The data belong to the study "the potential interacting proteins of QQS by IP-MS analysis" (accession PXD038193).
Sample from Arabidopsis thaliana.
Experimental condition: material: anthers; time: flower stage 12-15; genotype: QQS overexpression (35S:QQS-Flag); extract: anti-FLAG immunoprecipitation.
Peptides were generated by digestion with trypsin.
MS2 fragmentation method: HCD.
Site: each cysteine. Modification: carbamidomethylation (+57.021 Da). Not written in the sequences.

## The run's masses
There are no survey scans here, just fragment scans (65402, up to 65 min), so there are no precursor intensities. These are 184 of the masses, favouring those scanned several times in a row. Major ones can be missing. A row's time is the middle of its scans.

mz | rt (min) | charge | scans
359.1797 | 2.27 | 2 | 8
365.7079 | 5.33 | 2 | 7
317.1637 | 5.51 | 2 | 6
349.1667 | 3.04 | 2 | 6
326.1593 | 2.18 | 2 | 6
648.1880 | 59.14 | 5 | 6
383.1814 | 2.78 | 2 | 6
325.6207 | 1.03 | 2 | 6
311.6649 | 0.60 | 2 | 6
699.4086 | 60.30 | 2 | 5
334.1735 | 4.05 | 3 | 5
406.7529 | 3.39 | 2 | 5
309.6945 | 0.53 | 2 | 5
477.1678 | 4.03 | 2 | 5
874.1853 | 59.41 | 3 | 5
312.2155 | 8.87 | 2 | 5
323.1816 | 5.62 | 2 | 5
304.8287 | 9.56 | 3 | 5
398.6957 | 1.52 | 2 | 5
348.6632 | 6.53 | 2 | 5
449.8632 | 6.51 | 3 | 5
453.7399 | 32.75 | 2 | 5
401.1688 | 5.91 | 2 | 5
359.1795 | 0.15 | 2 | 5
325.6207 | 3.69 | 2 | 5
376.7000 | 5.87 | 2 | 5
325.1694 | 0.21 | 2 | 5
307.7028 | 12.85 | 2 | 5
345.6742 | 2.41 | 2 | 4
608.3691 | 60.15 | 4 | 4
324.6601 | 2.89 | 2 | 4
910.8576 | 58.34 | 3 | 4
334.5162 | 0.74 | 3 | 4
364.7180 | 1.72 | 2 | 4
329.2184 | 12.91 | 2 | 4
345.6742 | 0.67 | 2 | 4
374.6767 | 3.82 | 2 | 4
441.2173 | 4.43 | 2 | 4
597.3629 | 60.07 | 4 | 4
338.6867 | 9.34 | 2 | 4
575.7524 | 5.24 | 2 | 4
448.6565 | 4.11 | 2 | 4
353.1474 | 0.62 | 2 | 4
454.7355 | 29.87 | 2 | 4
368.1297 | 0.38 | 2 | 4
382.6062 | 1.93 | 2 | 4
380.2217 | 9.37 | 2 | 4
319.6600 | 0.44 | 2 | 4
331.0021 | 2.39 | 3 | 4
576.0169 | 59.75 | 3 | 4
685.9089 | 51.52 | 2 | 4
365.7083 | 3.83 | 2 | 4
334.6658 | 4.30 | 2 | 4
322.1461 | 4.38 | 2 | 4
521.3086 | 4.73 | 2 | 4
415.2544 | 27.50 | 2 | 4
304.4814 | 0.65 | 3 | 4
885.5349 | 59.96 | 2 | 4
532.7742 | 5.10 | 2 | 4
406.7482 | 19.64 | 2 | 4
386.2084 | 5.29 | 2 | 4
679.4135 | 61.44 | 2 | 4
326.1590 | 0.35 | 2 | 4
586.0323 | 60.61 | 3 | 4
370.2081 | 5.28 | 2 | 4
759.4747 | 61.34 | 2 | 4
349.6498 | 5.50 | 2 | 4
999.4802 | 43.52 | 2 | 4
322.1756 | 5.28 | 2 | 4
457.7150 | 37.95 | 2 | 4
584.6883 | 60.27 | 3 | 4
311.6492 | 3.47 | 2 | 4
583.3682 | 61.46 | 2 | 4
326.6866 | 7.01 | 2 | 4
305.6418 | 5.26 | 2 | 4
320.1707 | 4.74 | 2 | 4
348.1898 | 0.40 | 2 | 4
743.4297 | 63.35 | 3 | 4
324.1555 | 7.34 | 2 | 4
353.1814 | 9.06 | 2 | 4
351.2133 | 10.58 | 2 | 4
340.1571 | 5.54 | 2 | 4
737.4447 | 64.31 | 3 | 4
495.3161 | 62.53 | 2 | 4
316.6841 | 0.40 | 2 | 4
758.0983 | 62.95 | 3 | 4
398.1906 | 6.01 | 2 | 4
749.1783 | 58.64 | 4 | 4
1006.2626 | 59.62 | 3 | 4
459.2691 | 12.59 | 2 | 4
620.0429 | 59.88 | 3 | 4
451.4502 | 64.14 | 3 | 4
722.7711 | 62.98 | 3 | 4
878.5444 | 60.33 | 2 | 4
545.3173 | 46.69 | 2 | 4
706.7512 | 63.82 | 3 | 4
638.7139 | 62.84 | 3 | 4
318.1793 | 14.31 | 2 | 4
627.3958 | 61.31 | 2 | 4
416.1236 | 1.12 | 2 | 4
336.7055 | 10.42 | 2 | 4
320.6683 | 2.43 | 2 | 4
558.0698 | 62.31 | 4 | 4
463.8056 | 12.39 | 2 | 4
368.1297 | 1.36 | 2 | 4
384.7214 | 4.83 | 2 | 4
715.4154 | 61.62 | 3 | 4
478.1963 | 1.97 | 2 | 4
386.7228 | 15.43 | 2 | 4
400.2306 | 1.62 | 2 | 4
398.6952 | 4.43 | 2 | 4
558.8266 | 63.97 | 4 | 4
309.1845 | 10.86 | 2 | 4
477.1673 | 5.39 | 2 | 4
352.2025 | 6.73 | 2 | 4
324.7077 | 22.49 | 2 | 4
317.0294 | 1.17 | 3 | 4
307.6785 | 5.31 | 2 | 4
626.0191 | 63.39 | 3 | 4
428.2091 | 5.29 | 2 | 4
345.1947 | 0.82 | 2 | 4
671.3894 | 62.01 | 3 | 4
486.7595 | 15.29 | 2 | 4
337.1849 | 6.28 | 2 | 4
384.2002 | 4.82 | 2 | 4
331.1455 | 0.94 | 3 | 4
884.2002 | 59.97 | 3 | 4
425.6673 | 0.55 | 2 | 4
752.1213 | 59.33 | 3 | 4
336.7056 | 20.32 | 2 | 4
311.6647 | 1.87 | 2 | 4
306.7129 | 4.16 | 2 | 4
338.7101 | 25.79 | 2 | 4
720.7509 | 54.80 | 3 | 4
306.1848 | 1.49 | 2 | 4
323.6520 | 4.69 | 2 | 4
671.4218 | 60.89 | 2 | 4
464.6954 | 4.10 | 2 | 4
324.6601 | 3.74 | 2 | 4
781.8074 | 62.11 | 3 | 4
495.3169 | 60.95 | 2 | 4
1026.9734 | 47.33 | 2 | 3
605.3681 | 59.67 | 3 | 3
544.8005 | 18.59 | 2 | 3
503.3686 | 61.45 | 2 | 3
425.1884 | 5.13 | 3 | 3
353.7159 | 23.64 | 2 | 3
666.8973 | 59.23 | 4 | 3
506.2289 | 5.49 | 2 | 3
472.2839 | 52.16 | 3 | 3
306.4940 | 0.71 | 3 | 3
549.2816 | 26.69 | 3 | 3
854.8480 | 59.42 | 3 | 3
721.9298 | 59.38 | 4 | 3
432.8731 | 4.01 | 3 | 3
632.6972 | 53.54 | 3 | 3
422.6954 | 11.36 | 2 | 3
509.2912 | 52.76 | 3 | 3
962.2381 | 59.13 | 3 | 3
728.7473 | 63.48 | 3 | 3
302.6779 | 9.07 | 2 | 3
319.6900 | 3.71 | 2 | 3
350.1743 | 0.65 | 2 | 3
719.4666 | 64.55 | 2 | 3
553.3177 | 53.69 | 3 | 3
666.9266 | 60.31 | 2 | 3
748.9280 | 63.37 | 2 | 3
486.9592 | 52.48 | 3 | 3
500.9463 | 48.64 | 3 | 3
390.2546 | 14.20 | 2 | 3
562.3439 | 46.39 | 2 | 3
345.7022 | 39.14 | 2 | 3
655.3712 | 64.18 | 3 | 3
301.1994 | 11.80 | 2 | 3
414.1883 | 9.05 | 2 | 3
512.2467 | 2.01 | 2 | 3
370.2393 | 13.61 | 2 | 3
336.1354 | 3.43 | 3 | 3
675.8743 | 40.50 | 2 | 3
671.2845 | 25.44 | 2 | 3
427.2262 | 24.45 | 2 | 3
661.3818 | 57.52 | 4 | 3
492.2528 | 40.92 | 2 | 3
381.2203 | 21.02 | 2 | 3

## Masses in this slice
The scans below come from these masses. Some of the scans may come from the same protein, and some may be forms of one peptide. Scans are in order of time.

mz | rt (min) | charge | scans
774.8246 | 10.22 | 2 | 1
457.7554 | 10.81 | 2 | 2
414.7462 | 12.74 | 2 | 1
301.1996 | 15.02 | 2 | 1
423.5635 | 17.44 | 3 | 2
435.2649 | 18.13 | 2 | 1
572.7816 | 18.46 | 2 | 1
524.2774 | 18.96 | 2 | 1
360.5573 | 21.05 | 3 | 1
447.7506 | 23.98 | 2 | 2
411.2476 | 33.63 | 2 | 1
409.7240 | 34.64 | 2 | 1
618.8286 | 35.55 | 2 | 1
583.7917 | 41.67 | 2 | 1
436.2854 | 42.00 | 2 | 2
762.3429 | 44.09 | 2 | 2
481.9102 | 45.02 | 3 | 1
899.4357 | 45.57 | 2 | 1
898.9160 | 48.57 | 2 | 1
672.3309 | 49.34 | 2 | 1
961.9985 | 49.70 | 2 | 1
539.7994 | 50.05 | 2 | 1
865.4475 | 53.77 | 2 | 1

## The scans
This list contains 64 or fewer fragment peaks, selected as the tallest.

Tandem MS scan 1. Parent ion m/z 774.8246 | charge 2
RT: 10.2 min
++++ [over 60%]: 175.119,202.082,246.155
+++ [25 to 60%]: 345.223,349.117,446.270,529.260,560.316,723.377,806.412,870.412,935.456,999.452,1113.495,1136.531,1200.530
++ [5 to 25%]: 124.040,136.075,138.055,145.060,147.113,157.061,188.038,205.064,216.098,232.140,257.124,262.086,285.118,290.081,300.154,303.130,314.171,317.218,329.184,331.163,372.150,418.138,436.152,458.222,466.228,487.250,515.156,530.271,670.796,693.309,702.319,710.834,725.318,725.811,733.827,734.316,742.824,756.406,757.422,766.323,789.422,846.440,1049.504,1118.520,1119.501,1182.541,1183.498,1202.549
Candidate sequences: {"SGGM(+15.99)SNEM(+15.99)YNTVAR": "99%"}
Protein: ATP-citrate synthase beta chain protein 2 (ACLB-2, Q9FGX1)
Assignments:
m/z 136.075: imm. Y
m/z 145.060: b2
m/z 175.119: y1
m/z 202.082: b3
m/z 205.064: int(GM(+15.99))
m/z 216.098: int(NT)
m/z 246.155: y2
m/z 262.086: int(GGM(+15.99))
m/z 285.118: b4-CH4SO
m/z 345.223: y3
m/z 349.117: b4
m/z 372.150: b5-CH4SO
m/z 418.138: b5-H2O
m/z 436.152: b5
m/z 446.270: y4
m/z 560.316: y5
m/z 723.377: y6
m/z 742.824: precursor-CH4SO++
m/z 806.412: y7-CH4SO
m/z 870.412: y7
m/z 935.456: y8-CH4SO
m/z 999.452: y8
m/z 1049.504: y9-CH4SO
m/z 1113.495: y9
m/z 1136.531: y10-CH4SO
m/z 1183.498: y10-NH3
m/z 1200.530: y10

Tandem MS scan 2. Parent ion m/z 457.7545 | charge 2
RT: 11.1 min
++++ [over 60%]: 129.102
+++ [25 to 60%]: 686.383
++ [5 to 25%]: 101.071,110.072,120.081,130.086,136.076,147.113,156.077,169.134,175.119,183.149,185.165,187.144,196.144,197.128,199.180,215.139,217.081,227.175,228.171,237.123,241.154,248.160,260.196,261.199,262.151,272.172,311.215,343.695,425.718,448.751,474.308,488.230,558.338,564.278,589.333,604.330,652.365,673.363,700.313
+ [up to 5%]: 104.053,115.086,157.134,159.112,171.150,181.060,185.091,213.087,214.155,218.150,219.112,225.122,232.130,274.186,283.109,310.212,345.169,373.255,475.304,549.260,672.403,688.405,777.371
Candidate sequences: {"QLDGQVVR": "90%"}
Protein: SCY1-like protein 2 A (SCYL2A, F4I313) (or a close relative)
Assignments:
m/z 101.071: a1
m/z 175.119: y1
m/z 214.155: a2
m/z 225.122: b2-NH3
m/z 274.186: y2
m/z 373.255: y3
m/z 448.751: precursor-H2O++
m/z 558.338: y5
m/z 673.363: y6

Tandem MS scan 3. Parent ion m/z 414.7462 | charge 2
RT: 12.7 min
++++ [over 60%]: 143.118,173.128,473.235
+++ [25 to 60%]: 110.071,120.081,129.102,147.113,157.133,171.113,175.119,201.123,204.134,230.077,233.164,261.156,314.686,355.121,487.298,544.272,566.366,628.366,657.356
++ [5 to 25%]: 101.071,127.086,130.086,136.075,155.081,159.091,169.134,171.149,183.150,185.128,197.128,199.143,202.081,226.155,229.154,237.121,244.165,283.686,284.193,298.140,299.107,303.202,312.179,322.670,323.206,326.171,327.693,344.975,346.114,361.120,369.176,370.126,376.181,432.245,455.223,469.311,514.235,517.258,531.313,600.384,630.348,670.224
Candidate sequences: {"TVPVEVGK": "99%"}
Protein: Lysine-specific demethylase JMJ30 (JMJ30, Q8RWR1)
Assignments:
m/z 129.102: y1-H2O
m/z 130.086: y1-NH3
m/z 147.113: y1
m/z 173.128: a2
m/z 201.123: b2
m/z 204.134: y2
m/z 303.202: y3
m/z 314.686: y6++
m/z 432.245: y4
m/z 531.313: y5
m/z 628.366: y6

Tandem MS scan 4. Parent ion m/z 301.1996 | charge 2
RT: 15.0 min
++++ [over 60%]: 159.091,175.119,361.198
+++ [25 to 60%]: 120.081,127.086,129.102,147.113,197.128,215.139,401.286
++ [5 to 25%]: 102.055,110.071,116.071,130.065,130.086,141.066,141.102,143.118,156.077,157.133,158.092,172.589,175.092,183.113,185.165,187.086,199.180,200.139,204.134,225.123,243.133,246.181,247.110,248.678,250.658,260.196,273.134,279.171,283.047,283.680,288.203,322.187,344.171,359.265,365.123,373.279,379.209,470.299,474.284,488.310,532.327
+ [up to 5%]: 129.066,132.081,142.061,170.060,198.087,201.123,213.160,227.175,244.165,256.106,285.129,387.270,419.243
Candidate sequences: no confident match

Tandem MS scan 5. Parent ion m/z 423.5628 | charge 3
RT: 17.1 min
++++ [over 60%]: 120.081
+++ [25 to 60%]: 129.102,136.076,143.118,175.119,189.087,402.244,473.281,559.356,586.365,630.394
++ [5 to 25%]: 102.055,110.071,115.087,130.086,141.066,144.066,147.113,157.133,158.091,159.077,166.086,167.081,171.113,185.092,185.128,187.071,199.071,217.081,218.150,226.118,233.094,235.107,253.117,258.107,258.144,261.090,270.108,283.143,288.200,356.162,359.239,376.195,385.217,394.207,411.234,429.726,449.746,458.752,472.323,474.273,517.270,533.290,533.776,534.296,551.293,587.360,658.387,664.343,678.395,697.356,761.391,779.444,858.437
Candidate sequences: {"GKPQPPFDQVR": "99%"}
Protein: Importin subunit alpha-2 (IMPA2, F4JL11)
Assignments:
m/z 120.081: imm. F
m/z 158.091: y1-NH3
m/z 175.119: y1
m/z 385.217: y3-NH3
m/z 394.207: b4-NH3
m/z 402.244: y3
m/z 411.234: b4
m/z 429.726: y7++
m/z 517.270: y4
m/z 664.343: y5
m/z 761.391: y6
m/z 858.437: y7

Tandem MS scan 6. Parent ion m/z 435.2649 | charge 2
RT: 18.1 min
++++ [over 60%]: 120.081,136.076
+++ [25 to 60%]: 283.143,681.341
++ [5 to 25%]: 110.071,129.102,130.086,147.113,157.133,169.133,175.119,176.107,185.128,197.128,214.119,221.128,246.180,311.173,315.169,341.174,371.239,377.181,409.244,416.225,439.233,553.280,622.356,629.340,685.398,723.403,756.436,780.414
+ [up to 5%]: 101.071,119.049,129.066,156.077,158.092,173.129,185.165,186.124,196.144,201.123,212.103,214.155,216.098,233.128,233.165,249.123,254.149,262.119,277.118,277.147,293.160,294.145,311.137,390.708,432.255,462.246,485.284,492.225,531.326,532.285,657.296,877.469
Candidate sequences: {"LASLNPVR": "90%"}
Protein: Conserved oligomeric Golgi complex subunit 1 (COG1, Q9FFF3)
Assignments:
m/z 157.133: a2
m/z 158.092: y1-NH3
m/z 175.119: y1
m/z 185.128: b2
m/z 254.149: b3-H2O
m/z 371.239: y3
m/z 485.284: y4
m/z 685.398: y6
m/z 756.436: y7

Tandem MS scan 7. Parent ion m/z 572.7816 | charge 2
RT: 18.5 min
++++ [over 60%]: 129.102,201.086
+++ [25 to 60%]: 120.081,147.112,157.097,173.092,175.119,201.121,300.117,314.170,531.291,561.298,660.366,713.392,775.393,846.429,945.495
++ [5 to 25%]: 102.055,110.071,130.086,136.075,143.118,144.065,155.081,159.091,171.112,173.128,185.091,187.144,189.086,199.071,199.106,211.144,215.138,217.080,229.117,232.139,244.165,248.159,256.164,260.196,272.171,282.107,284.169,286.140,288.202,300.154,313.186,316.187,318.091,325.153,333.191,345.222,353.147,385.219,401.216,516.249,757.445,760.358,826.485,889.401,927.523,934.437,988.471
Candidate sequences: {"GVVENDPTWK": "90%"}
Protein: Probable galactinol--sucrose galactosyltransferase 6 (RFS6, Q8RX87)
Assignments:
m/z 102.055: imm. E
m/z 129.102: a2
m/z 130.086: y1-NH3
m/z 147.112: y1
m/z 157.097: b2
m/z 159.091: imm. W
m/z 256.164: b3
m/z 333.191: y2
m/z 531.291: y4
m/z 760.358: y6
m/z 889.401: y7
m/z 988.471: y8

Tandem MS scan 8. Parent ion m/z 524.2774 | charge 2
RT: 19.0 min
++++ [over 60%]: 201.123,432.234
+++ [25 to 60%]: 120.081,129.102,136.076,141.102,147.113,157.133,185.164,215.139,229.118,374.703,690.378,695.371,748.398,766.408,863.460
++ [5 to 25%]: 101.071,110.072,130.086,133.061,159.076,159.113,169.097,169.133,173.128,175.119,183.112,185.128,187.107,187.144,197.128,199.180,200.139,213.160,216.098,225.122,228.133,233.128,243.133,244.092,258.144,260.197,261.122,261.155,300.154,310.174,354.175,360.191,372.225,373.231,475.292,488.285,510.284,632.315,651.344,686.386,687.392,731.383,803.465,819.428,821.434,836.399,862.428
Candidate sequences: {"DLAPYVQNK": "99%"}
Protein: Conserved oligomeric Golgi complex subunit 1 (COG1, Q9FFF3)
Assignments:
m/z 101.071: imm. Q
m/z 129.102: y1-H2O
m/z 130.086: y1-NH3
m/z 136.076: imm. Y
m/z 147.113: y1
m/z 201.123: a2
m/z 229.118: b2
m/z 261.155: y2
m/z 300.154: b3
m/z 360.191: int(PYV)
m/z 374.703: y6++
m/z 488.285: y4
m/z 651.344: y5
m/z 748.398: y6
m/z 819.428: y7

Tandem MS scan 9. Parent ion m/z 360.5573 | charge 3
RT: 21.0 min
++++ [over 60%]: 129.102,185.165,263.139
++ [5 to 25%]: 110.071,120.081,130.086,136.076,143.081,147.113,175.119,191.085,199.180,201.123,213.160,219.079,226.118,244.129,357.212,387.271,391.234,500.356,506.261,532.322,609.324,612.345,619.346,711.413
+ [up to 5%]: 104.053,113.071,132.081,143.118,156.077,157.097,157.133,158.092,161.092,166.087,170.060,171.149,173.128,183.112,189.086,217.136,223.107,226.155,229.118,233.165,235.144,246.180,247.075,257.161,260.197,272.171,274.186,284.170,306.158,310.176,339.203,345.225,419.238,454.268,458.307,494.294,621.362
Candidate sequences: {"GVLVVSAAVHK": "95%"}
Protein: Spliceosome-associated protein 130 A (SAP130A, P0DKL4)
Assignments:
m/z 110.071: imm. H
m/z 129.102: a2
m/z 130.086: y1-NH3
m/z 147.113: y1
m/z 157.097: b2
m/z 284.170: y2
m/z 357.212: int(VVSA)
m/z 612.345: y6
m/z 711.413: y7

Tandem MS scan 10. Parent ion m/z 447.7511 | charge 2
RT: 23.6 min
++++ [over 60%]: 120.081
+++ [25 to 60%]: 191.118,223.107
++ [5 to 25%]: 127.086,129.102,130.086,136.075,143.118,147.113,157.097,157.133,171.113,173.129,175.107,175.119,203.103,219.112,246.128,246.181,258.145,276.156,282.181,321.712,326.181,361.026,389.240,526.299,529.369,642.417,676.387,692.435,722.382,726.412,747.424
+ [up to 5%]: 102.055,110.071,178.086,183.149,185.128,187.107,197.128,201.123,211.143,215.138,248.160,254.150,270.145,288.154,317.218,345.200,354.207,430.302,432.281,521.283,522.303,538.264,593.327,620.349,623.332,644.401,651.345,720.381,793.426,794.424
Candidate sequences: {"FASSLLEK": "99%"}
Protein: Conserved oligomeric Golgi complex subunit 1 (COG1, Q9FFF3)
Assignments:
m/z 102.055: imm. E
m/z 120.081: imm. F
m/z 129.102: y1-H2O
m/z 130.086: y1-NH3
m/z 147.113: y1
m/z 191.118: a2
m/z 219.112: b2
m/z 258.145: y2-H2O
m/z 270.145: int(SSL-H2O)
m/z 276.156: y2
m/z 288.154: int(SSL)
m/z 389.240: y3
m/z 676.387: y6
m/z 747.424: y7
Probable second peptide in the scan: TTYVLAVK, charge 2, m/z 447.77; its peaks: b2 203.103, y2 246.181, y3 317.218, y4 430.302, y5 529.369, y6 692.435

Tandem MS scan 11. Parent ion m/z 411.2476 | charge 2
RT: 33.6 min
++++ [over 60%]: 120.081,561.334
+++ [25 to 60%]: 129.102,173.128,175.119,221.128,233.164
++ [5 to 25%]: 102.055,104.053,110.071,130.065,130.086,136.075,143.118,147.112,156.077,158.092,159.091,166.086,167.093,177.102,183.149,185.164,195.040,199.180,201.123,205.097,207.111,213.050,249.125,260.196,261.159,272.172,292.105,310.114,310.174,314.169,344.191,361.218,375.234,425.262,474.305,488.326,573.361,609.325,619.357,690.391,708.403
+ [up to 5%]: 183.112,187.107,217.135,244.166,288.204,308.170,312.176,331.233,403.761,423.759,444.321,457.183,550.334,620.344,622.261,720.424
Candidate sequences: {"LFSISVR": "95%"}
Protein: Spliceosome-associated protein 130 A (SAP130A, P0DKL4)
Assignments:
m/z 120.081: imm. F
m/z 158.092: y1-NH3
m/z 173.128: int(SI-CO)
m/z 175.119: y1
m/z 183.112: int(SI-H2O)
m/z 187.107: int(SV)
m/z 201.123: int(SI)
m/z 233.164: a2
m/z 261.159: b2
m/z 344.191: y3-NH3
m/z 361.218: y3
m/z 474.305: y4
m/z 561.334: y5
m/z 690.391: y6-H2O
m/z 708.403: y6

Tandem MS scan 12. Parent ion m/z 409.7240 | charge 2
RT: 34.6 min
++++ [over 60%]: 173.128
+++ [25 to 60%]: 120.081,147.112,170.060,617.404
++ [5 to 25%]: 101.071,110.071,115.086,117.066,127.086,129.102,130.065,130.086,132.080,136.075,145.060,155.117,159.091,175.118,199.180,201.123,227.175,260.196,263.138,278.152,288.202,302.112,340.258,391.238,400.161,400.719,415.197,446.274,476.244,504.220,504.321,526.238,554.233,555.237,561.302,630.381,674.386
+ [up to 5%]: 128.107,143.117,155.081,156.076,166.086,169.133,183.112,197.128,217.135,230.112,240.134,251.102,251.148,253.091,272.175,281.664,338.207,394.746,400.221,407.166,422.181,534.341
Candidate sequences: {"GSLDWLK": "99%"}
Protein: Conserved oligomeric Golgi complex subunit 1 (COG1, Q9FFF3)
Assignments:
m/z 117.066: a2
m/z 129.102: y1-H2O
m/z 130.086: y1-NH3
m/z 145.060: b2
m/z 147.112: y1
m/z 159.091: imm. W
m/z 240.134: b3-H2O
m/z 260.196: y2
m/z 400.719: precursor-H2O++
m/z 415.197: int(LDW)
m/z 446.274: y3
m/z 561.302: y4
m/z 674.386: y5

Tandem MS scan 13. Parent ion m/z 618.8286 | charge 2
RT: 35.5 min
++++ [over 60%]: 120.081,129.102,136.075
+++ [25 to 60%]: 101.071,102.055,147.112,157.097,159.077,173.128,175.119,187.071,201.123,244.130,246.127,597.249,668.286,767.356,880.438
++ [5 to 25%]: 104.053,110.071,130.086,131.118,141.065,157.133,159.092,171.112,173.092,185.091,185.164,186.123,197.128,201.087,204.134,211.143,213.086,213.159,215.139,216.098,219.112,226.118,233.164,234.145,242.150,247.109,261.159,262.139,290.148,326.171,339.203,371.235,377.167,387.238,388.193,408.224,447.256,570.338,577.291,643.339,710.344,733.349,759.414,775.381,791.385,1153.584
Candidate sequences: {"GVSLLVAGYDDK": "99%"}
Protein: Proteasome subunit alpha type-2-A (PAB1, O23708) (or a close relative)
Assignments:
m/z 129.102: a2
m/z 130.086: y1-NH3
m/z 136.075: imm. Y
m/z 147.112: y1
m/z 157.097: b2
m/z 226.118: b3-H2O
m/z 244.130: b3
m/z 262.139: y2
m/z 339.203: b4-H2O
m/z 377.167: y3
m/z 597.249: y5
m/z 668.286: y6
m/z 767.356: y7
m/z 880.438: y8

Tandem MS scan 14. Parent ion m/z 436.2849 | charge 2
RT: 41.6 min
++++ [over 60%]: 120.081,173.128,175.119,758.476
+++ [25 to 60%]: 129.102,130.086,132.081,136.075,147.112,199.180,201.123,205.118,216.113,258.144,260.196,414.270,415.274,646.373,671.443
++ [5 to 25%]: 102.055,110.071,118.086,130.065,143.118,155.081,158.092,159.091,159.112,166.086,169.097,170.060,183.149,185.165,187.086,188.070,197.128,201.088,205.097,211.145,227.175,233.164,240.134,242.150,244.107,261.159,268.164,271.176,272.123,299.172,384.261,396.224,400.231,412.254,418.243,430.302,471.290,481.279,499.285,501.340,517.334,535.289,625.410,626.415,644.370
Candidate sequences: {"LKEQILK": "60%", "LKEAGLIK": "15%"}
Assignments under the best match:
m/z 102.055: imm. E
m/z 129.102: y1-H2O
m/z 130.086: y1-NH3
m/z 147.112: y1
m/z 260.196: y2
m/z 471.290: a4
m/z 481.279: b4-H2O
m/z 499.285: b4
m/z 501.340: y4
m/z 758.476: y6

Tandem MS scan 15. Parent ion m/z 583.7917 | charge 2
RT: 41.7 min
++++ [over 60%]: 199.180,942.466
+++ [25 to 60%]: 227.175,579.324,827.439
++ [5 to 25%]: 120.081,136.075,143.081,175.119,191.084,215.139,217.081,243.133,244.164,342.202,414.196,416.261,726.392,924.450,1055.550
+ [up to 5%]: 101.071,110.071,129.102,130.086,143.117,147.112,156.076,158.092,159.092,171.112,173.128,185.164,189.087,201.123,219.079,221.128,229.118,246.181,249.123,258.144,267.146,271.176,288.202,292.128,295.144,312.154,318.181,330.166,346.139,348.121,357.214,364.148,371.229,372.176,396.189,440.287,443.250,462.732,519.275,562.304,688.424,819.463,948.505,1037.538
Candidate sequences: {"SMEMSLLEVK": "90%"}
Protein: SCY1-like protein 2 A (SCYL2A, F4I313) (or a close relative)
Assignments:
m/z 129.102: y1-H2O
m/z 130.086: y1-NH3
m/z 147.112: y1
m/z 191.084: a2
m/z 219.079: b2
m/z 246.181: y2
m/z 348.121: b3
m/z 357.214: y3-H2O
m/z 688.424: y6
m/z 819.463: y7
m/z 948.505: y8

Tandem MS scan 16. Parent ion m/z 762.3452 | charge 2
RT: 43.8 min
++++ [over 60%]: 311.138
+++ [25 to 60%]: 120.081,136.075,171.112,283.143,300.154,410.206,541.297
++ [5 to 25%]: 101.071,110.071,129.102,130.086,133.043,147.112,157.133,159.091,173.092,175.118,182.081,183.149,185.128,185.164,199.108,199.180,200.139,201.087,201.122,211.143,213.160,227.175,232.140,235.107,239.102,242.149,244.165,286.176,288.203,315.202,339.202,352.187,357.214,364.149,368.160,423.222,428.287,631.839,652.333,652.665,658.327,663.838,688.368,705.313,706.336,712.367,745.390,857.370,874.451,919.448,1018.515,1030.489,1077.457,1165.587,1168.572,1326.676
Candidate sequences: {"DSSCSIWFPEAPK": "90%", "LADFGYSTDMFEK": "5%"}
Protein: Pleckstrin homology (PH) domain-containing protein (DL4605C, F4JNE2)
Assignments under the best match:
m/z 120.081: imm. F
m/z 129.102: y1-H2O
m/z 130.086: y1-NH3
m/z 133.043: imm. C(cam)
m/z 147.112: y1
m/z 159.091: imm. W
m/z 244.165: y2
m/z 315.202: y3
m/z 541.297: y5
m/z 688.368: y6
m/z 874.451: y7

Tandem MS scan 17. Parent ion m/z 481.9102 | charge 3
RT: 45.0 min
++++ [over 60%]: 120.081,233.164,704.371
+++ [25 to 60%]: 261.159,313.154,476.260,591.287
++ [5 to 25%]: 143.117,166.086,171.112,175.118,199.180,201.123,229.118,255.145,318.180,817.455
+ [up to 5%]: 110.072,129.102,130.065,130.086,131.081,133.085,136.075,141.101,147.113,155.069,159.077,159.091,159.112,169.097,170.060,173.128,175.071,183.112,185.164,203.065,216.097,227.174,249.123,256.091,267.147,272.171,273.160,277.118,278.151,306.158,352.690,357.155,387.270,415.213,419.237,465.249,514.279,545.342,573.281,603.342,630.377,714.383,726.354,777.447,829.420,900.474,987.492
Candidate sequences: {"DLIDSADSIVHMK": "90%"}
Protein: Conserved oligomeric Golgi complex subunit 1 (COG1, Q9FFF3)
Assignments:
m/z 110.072: imm. H
m/z 129.102: y1-H2O
m/z 130.086: y1-NH3
m/z 147.113: y1
m/z 201.123: a2
m/z 229.118: b2
m/z 278.151: y2
m/z 415.213: y3
m/z 514.279: y4
m/z 714.383: y6
m/z 829.420: y7
m/z 900.474: y8
m/z 987.492: y9

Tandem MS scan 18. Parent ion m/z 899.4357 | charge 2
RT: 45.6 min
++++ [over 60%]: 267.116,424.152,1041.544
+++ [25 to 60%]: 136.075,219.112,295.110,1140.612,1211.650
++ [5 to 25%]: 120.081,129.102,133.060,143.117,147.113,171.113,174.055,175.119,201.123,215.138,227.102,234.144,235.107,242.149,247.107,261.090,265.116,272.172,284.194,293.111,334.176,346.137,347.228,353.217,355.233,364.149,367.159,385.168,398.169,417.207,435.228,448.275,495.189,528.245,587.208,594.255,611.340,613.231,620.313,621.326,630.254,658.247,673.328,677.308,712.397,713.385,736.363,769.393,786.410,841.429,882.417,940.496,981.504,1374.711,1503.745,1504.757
Candidate sequences: {"YMEYAVTVETYTLSK": "99%"}
Protein: ATP-citrate synthase beta chain protein 2 (ACLB-2, Q9FGX1)
Assignments:
m/z 129.102: y1-H2O
m/z 136.075: imm. Y
m/z 143.117: int(AV-CO)
m/z 147.113: y1
m/z 171.113: int(AV)
m/z 201.123: int(VT)
m/z 215.138: int(TL)
m/z 234.144: y2
m/z 235.107: int(YA)
m/z 247.107: int(TY-H2O)
m/z 261.090: int(ME)
m/z 265.116: int(TY)
m/z 267.116: a2
m/z 293.111: int(EY)
m/z 295.110: b2
m/z 334.176: int(YAV)
m/z 346.137: int(EYA-H2O)
m/z 347.228: y3
m/z 364.149: int(EYA)
m/z 424.152: b3
m/z 448.275: y4
m/z 495.189: int(MEYA)
m/z 611.340: y5
m/z 630.254: a5
m/z 658.247: b5
m/z 841.429: y7
m/z 940.496: y8
m/z 1041.544: y9
m/z 1140.612: y10
m/z 1211.650: y11
m/z 1374.711: y12
m/z 1503.745: y13
m/z 1504.757: y13 13C

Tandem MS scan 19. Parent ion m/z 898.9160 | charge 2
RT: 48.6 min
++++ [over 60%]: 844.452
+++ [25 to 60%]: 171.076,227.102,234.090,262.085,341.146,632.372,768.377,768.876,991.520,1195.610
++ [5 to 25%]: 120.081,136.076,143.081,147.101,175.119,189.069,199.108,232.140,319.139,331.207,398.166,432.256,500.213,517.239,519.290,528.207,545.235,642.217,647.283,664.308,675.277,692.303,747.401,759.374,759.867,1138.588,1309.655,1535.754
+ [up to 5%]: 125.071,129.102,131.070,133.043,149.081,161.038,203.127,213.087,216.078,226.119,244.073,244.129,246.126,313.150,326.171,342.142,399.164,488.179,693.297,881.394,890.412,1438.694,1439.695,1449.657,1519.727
Candidate sequences: {"CTPENGFFPDLSTVGR": "99%"}
Protein: LL-diaminopimelate aminotransferase, chloroplastic (DAP, Q93ZN9)
Assignments:
m/z 120.081: imm. F
m/z 133.043: a1
m/z 175.119: y1
m/z 199.108: int(TP)
m/z 213.087: int(PD)
m/z 227.102: int(PE)
m/z 232.140: y2
m/z 234.090: a2
m/z 244.073: b2-H2O
m/z 262.085: b2
m/z 319.139: int(NGF)
m/z 326.171: int(PDL)
m/z 331.207: y3
m/z 341.146: int(PEN)
m/z 398.166: int(PENG)
m/z 432.256: y4
m/z 488.179: b4
m/z 519.290: y5
m/z 545.235: int(PENGF)
m/z 632.372: y6
m/z 642.217: b6-NH3
m/z 692.303: int(PENGFF)
m/z 747.401: y7
m/z 759.374: y14-H2O++
m/z 759.867: y14-NH3++
m/z 768.377: y14++
m/z 768.876: y14++ 13C
m/z 844.452: y8
m/z 890.412: precursor-NH3++
m/z 991.520: y9
m/z 1138.588: y10
m/z 1195.610: y11
m/z 1309.655: y12
m/z 1438.694: y13
m/z 1439.695: y13 13C
m/z 1535.754: y14

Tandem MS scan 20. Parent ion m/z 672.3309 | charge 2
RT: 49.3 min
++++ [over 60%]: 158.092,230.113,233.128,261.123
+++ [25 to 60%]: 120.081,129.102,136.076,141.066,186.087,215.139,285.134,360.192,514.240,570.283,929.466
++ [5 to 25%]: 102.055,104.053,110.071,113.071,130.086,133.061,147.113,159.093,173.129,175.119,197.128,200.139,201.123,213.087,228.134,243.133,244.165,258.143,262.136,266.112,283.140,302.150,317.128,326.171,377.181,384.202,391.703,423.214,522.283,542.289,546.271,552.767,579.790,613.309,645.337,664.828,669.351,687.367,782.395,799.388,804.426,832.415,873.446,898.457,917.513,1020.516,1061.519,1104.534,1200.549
Candidate sequences: {"NAPYVWVHFPN": "99%"}
Protein: LL-diaminopimelate aminotransferase, chloroplastic (DAP, Q93ZN9)
Assignments:
m/z 110.071: imm. H
m/z 120.081: imm. F
m/z 133.061: y1
m/z 136.076: imm. Y
m/z 158.092: a2
m/z 159.093: imm. W
m/z 186.087: b2
m/z 213.087: y2-NH3
m/z 230.113: y2
m/z 266.112: b3-NH3
m/z 283.140: b3
m/z 360.192: int(PYV)
m/z 377.181: y3
m/z 384.202: int(VHF)
m/z 423.214: int(WVH)
m/z 514.240: y4
m/z 522.283: int(VWVH)
m/z 546.271: int(PYVW)
m/z 570.283: int(WVHF)
m/z 579.790: y9++
m/z 613.309: y5
m/z 645.337: int(PYVWV)
m/z 782.395: int(PYVWVH)
m/z 799.388: y6
m/z 898.457: y7
m/z 1061.519: y8

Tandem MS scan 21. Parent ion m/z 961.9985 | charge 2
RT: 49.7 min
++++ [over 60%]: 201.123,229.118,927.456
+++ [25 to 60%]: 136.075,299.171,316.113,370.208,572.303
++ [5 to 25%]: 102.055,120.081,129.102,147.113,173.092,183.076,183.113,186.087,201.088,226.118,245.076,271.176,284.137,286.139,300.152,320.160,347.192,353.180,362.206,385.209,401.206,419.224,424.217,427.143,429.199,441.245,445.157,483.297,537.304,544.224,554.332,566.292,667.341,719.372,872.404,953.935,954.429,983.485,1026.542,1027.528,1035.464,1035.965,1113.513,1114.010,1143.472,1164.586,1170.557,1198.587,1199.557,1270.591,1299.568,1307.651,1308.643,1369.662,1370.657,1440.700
Candidate sequences: {"NALAIAVATDYTFPQAEK": "99%"}
Protein: Large ribosomal subunit protein uL10x (RPP0C, P57691)
Assignments:
m/z 102.055: imm. E
m/z 120.081: imm. F
m/z 129.102: y1-H2O
m/z 136.075: imm. Y
m/z 147.113: y1
m/z 186.087: b2
m/z 271.176: a3
m/z 299.171: b3
m/z 347.192: y3
m/z 353.180: b4-NH3
m/z 370.208: b4
m/z 483.297: b5
m/z 537.304: b6-NH3
m/z 554.332: b6
m/z 572.303: y5
m/z 719.372: y6
m/z 983.485: y8
m/z 1199.557: y10
m/z 1270.591: y11
m/z 1369.662: y12
m/z 1370.657: y12 13C
m/z 1440.700: y13

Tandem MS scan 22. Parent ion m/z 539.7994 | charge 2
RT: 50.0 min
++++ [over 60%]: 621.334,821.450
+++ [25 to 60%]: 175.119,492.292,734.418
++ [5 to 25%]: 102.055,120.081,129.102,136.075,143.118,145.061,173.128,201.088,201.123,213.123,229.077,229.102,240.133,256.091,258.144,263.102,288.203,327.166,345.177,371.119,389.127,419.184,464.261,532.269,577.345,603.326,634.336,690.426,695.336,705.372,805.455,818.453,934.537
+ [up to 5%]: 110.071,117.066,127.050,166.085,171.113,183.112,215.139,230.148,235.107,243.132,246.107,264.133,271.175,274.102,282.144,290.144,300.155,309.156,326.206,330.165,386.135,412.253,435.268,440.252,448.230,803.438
Candidate sequences: {"SGLSLEGFLR": "99%"}
Protein: Lysine-specific demethylase JMJ30 (JMJ30, Q8RWR1)
Assignments:
m/z 102.055: imm. E
m/z 117.066: a2
m/z 120.081: imm. F
m/z 127.050: b2-H2O
m/z 143.118: int(GL-CO)
m/z 145.061: b2
m/z 171.113: int(GL)
m/z 173.128: int(LS-CO)
m/z 175.119: y1
m/z 183.112: int(LS-H2O)
m/z 201.123: int(LS)
m/z 215.139: int(LE-CO)
m/z 230.148: a3
m/z 240.133: b3-H2O
m/z 243.132: int(LE)
m/z 258.144: b3
m/z 271.175: y2-NH3
m/z 282.144: int(LEG-H2O)
m/z 288.203: y2
m/z 300.155: int(LEG)
m/z 327.166: b4-H2O
m/z 330.165: int(SLE)
m/z 345.177: b4
m/z 435.268: y3
m/z 440.252: b5-H2O
m/z 492.292: y4
m/z 603.326: y5-H2O
m/z 621.334: y5
m/z 734.418: y6
m/z 803.438: y7-H2O
m/z 821.450: y7
m/z 934.537: y8
Probable second peptide in the scan: FDLASVLCR, charge 2, m/z 540.78; its peaks: b2 263.102, y3 448.230, y5 634.336, y6 705.372, y7 818.453

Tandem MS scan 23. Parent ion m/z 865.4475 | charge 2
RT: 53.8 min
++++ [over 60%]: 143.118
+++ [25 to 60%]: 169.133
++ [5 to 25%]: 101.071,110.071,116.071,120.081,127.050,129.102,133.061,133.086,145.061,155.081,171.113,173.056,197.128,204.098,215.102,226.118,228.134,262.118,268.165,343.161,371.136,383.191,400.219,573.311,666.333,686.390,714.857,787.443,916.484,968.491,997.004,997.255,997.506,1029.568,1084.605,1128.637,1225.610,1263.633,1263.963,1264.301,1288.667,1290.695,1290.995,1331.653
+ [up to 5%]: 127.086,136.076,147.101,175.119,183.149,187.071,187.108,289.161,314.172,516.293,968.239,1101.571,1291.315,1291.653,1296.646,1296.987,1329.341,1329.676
Candidate sequences: {"VDVQCVLETLGGGLGGR": "99%"}
Protein: Probable galactinol--sucrose galactosyltransferase 6 (RFS6, Q8RX87)
Assignments:
m/z 101.071: imm. Q
m/z 175.119: y1
m/z 187.108: a2
m/z 215.102: b2
m/z 289.161: y3
m/z 314.172: b3
m/z 516.293: y6
m/z 573.311: y7
m/z 686.390: y8
m/z 787.443: y9
m/z 916.484: y10
m/z 1029.568: y11
m/z 1128.637: y12
m/z 1288.667: y13

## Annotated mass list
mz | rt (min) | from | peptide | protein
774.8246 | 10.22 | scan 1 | SGGM(+15.99)SNEM(+15.99)YNTVAR | ACLB-2
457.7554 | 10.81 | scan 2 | QLDGQVVR | SCYL2A (or a close relative)
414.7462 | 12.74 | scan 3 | TVPVEVGK | JMJ30
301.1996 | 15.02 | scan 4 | unknown | -
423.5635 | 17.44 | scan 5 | GKPQPPFDQVR | IMPA2
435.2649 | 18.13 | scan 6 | LASLNPVR | COG1
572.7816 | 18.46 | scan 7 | GVVENDPTWK | RFS6
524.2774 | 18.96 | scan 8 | DLAPYVQNK | COG1
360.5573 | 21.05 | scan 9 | GVLVVSAAVHK | SAP130A
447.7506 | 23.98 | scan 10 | FASSLLEK | COG1
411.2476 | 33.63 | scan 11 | LFSISVR | SAP130A
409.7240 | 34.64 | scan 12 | GSLDWLK | COG1
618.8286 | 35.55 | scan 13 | GVSLLVAGYDDK | PAB1 (or a close relative)
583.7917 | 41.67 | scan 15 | SMEMSLLEVK | SCYL2A (or a close relative)
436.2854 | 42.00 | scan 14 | LKEQILK (uncertain) | -
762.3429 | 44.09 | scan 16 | DSSCSIWFPEAPK | Pleckstrin homology (PH) domain-containing protein (F4JNE2)
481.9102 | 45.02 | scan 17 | DLIDSADSIVHMK | COG1
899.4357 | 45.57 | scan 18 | YMEYAVTVETYTLSK | ACLB-2
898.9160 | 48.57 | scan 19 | CTPENGFFPDLSTVGR | DAP
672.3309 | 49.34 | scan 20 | NAPYVWVHFPN | DAP
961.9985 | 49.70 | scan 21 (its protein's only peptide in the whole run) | NALAIAVATDYTFPQAEK | RPP0C (rests on one peptide)
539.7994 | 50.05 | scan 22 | SGLSLEGFLR | JMJ30
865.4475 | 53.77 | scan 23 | VDVQCVLETLGGGLGGR | RFS6

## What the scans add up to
- Scans 1 and 18: 2 peptides of ATP-citrate synthase beta chain protein 2 (ACLB-2, Q9FGX1). These scans cover residues 176-189 and 516-530 of its 608 residues.
- Scans 2 and 15: 2 peptides of SCY1-like protein 2 A (SCYL2A, F4I313). These scans cover residues 163-172 and 494-501 of its 913 residues. Each could also come from a close relative.
- Scans 3 and 22: 2 peptides of Lysine-specific demethylase JMJ30 (JMJ30, Q8RWR1). These scans cover residues 192-201 and 239-246 of its 429 residues.
- Scans 6, 8, 10, 12 and 17: 5 peptides of Conserved oligomeric Golgi complex subunit 1 (COG1, Q9FFF3). These scans cover residues 68-80, 111-118, 397-403, 558-566 and 801-808 of its 1068 residues.
- Scans 7 and 23: 2 peptides of Probable galactinol--sucrose galactosyltransferase 6 (RFS6, Q8RX87). These scans cover residues 335-344 and 382-398 of its 749 residues.
- Scans 9 and 11: 2 peptides of Spliceosome-associated protein 130 A (SAP130A, P0DKL4). These scans cover residues 280-290 and 696-702 of its 1214 residues.
- Scans 19 and 20: 2 peptides of LL-diaminopimelate aminotransferase, chloroplastic (DAP, Q93ZN9). These scans cover residues 218-233 and 396-406 of its 461 residues.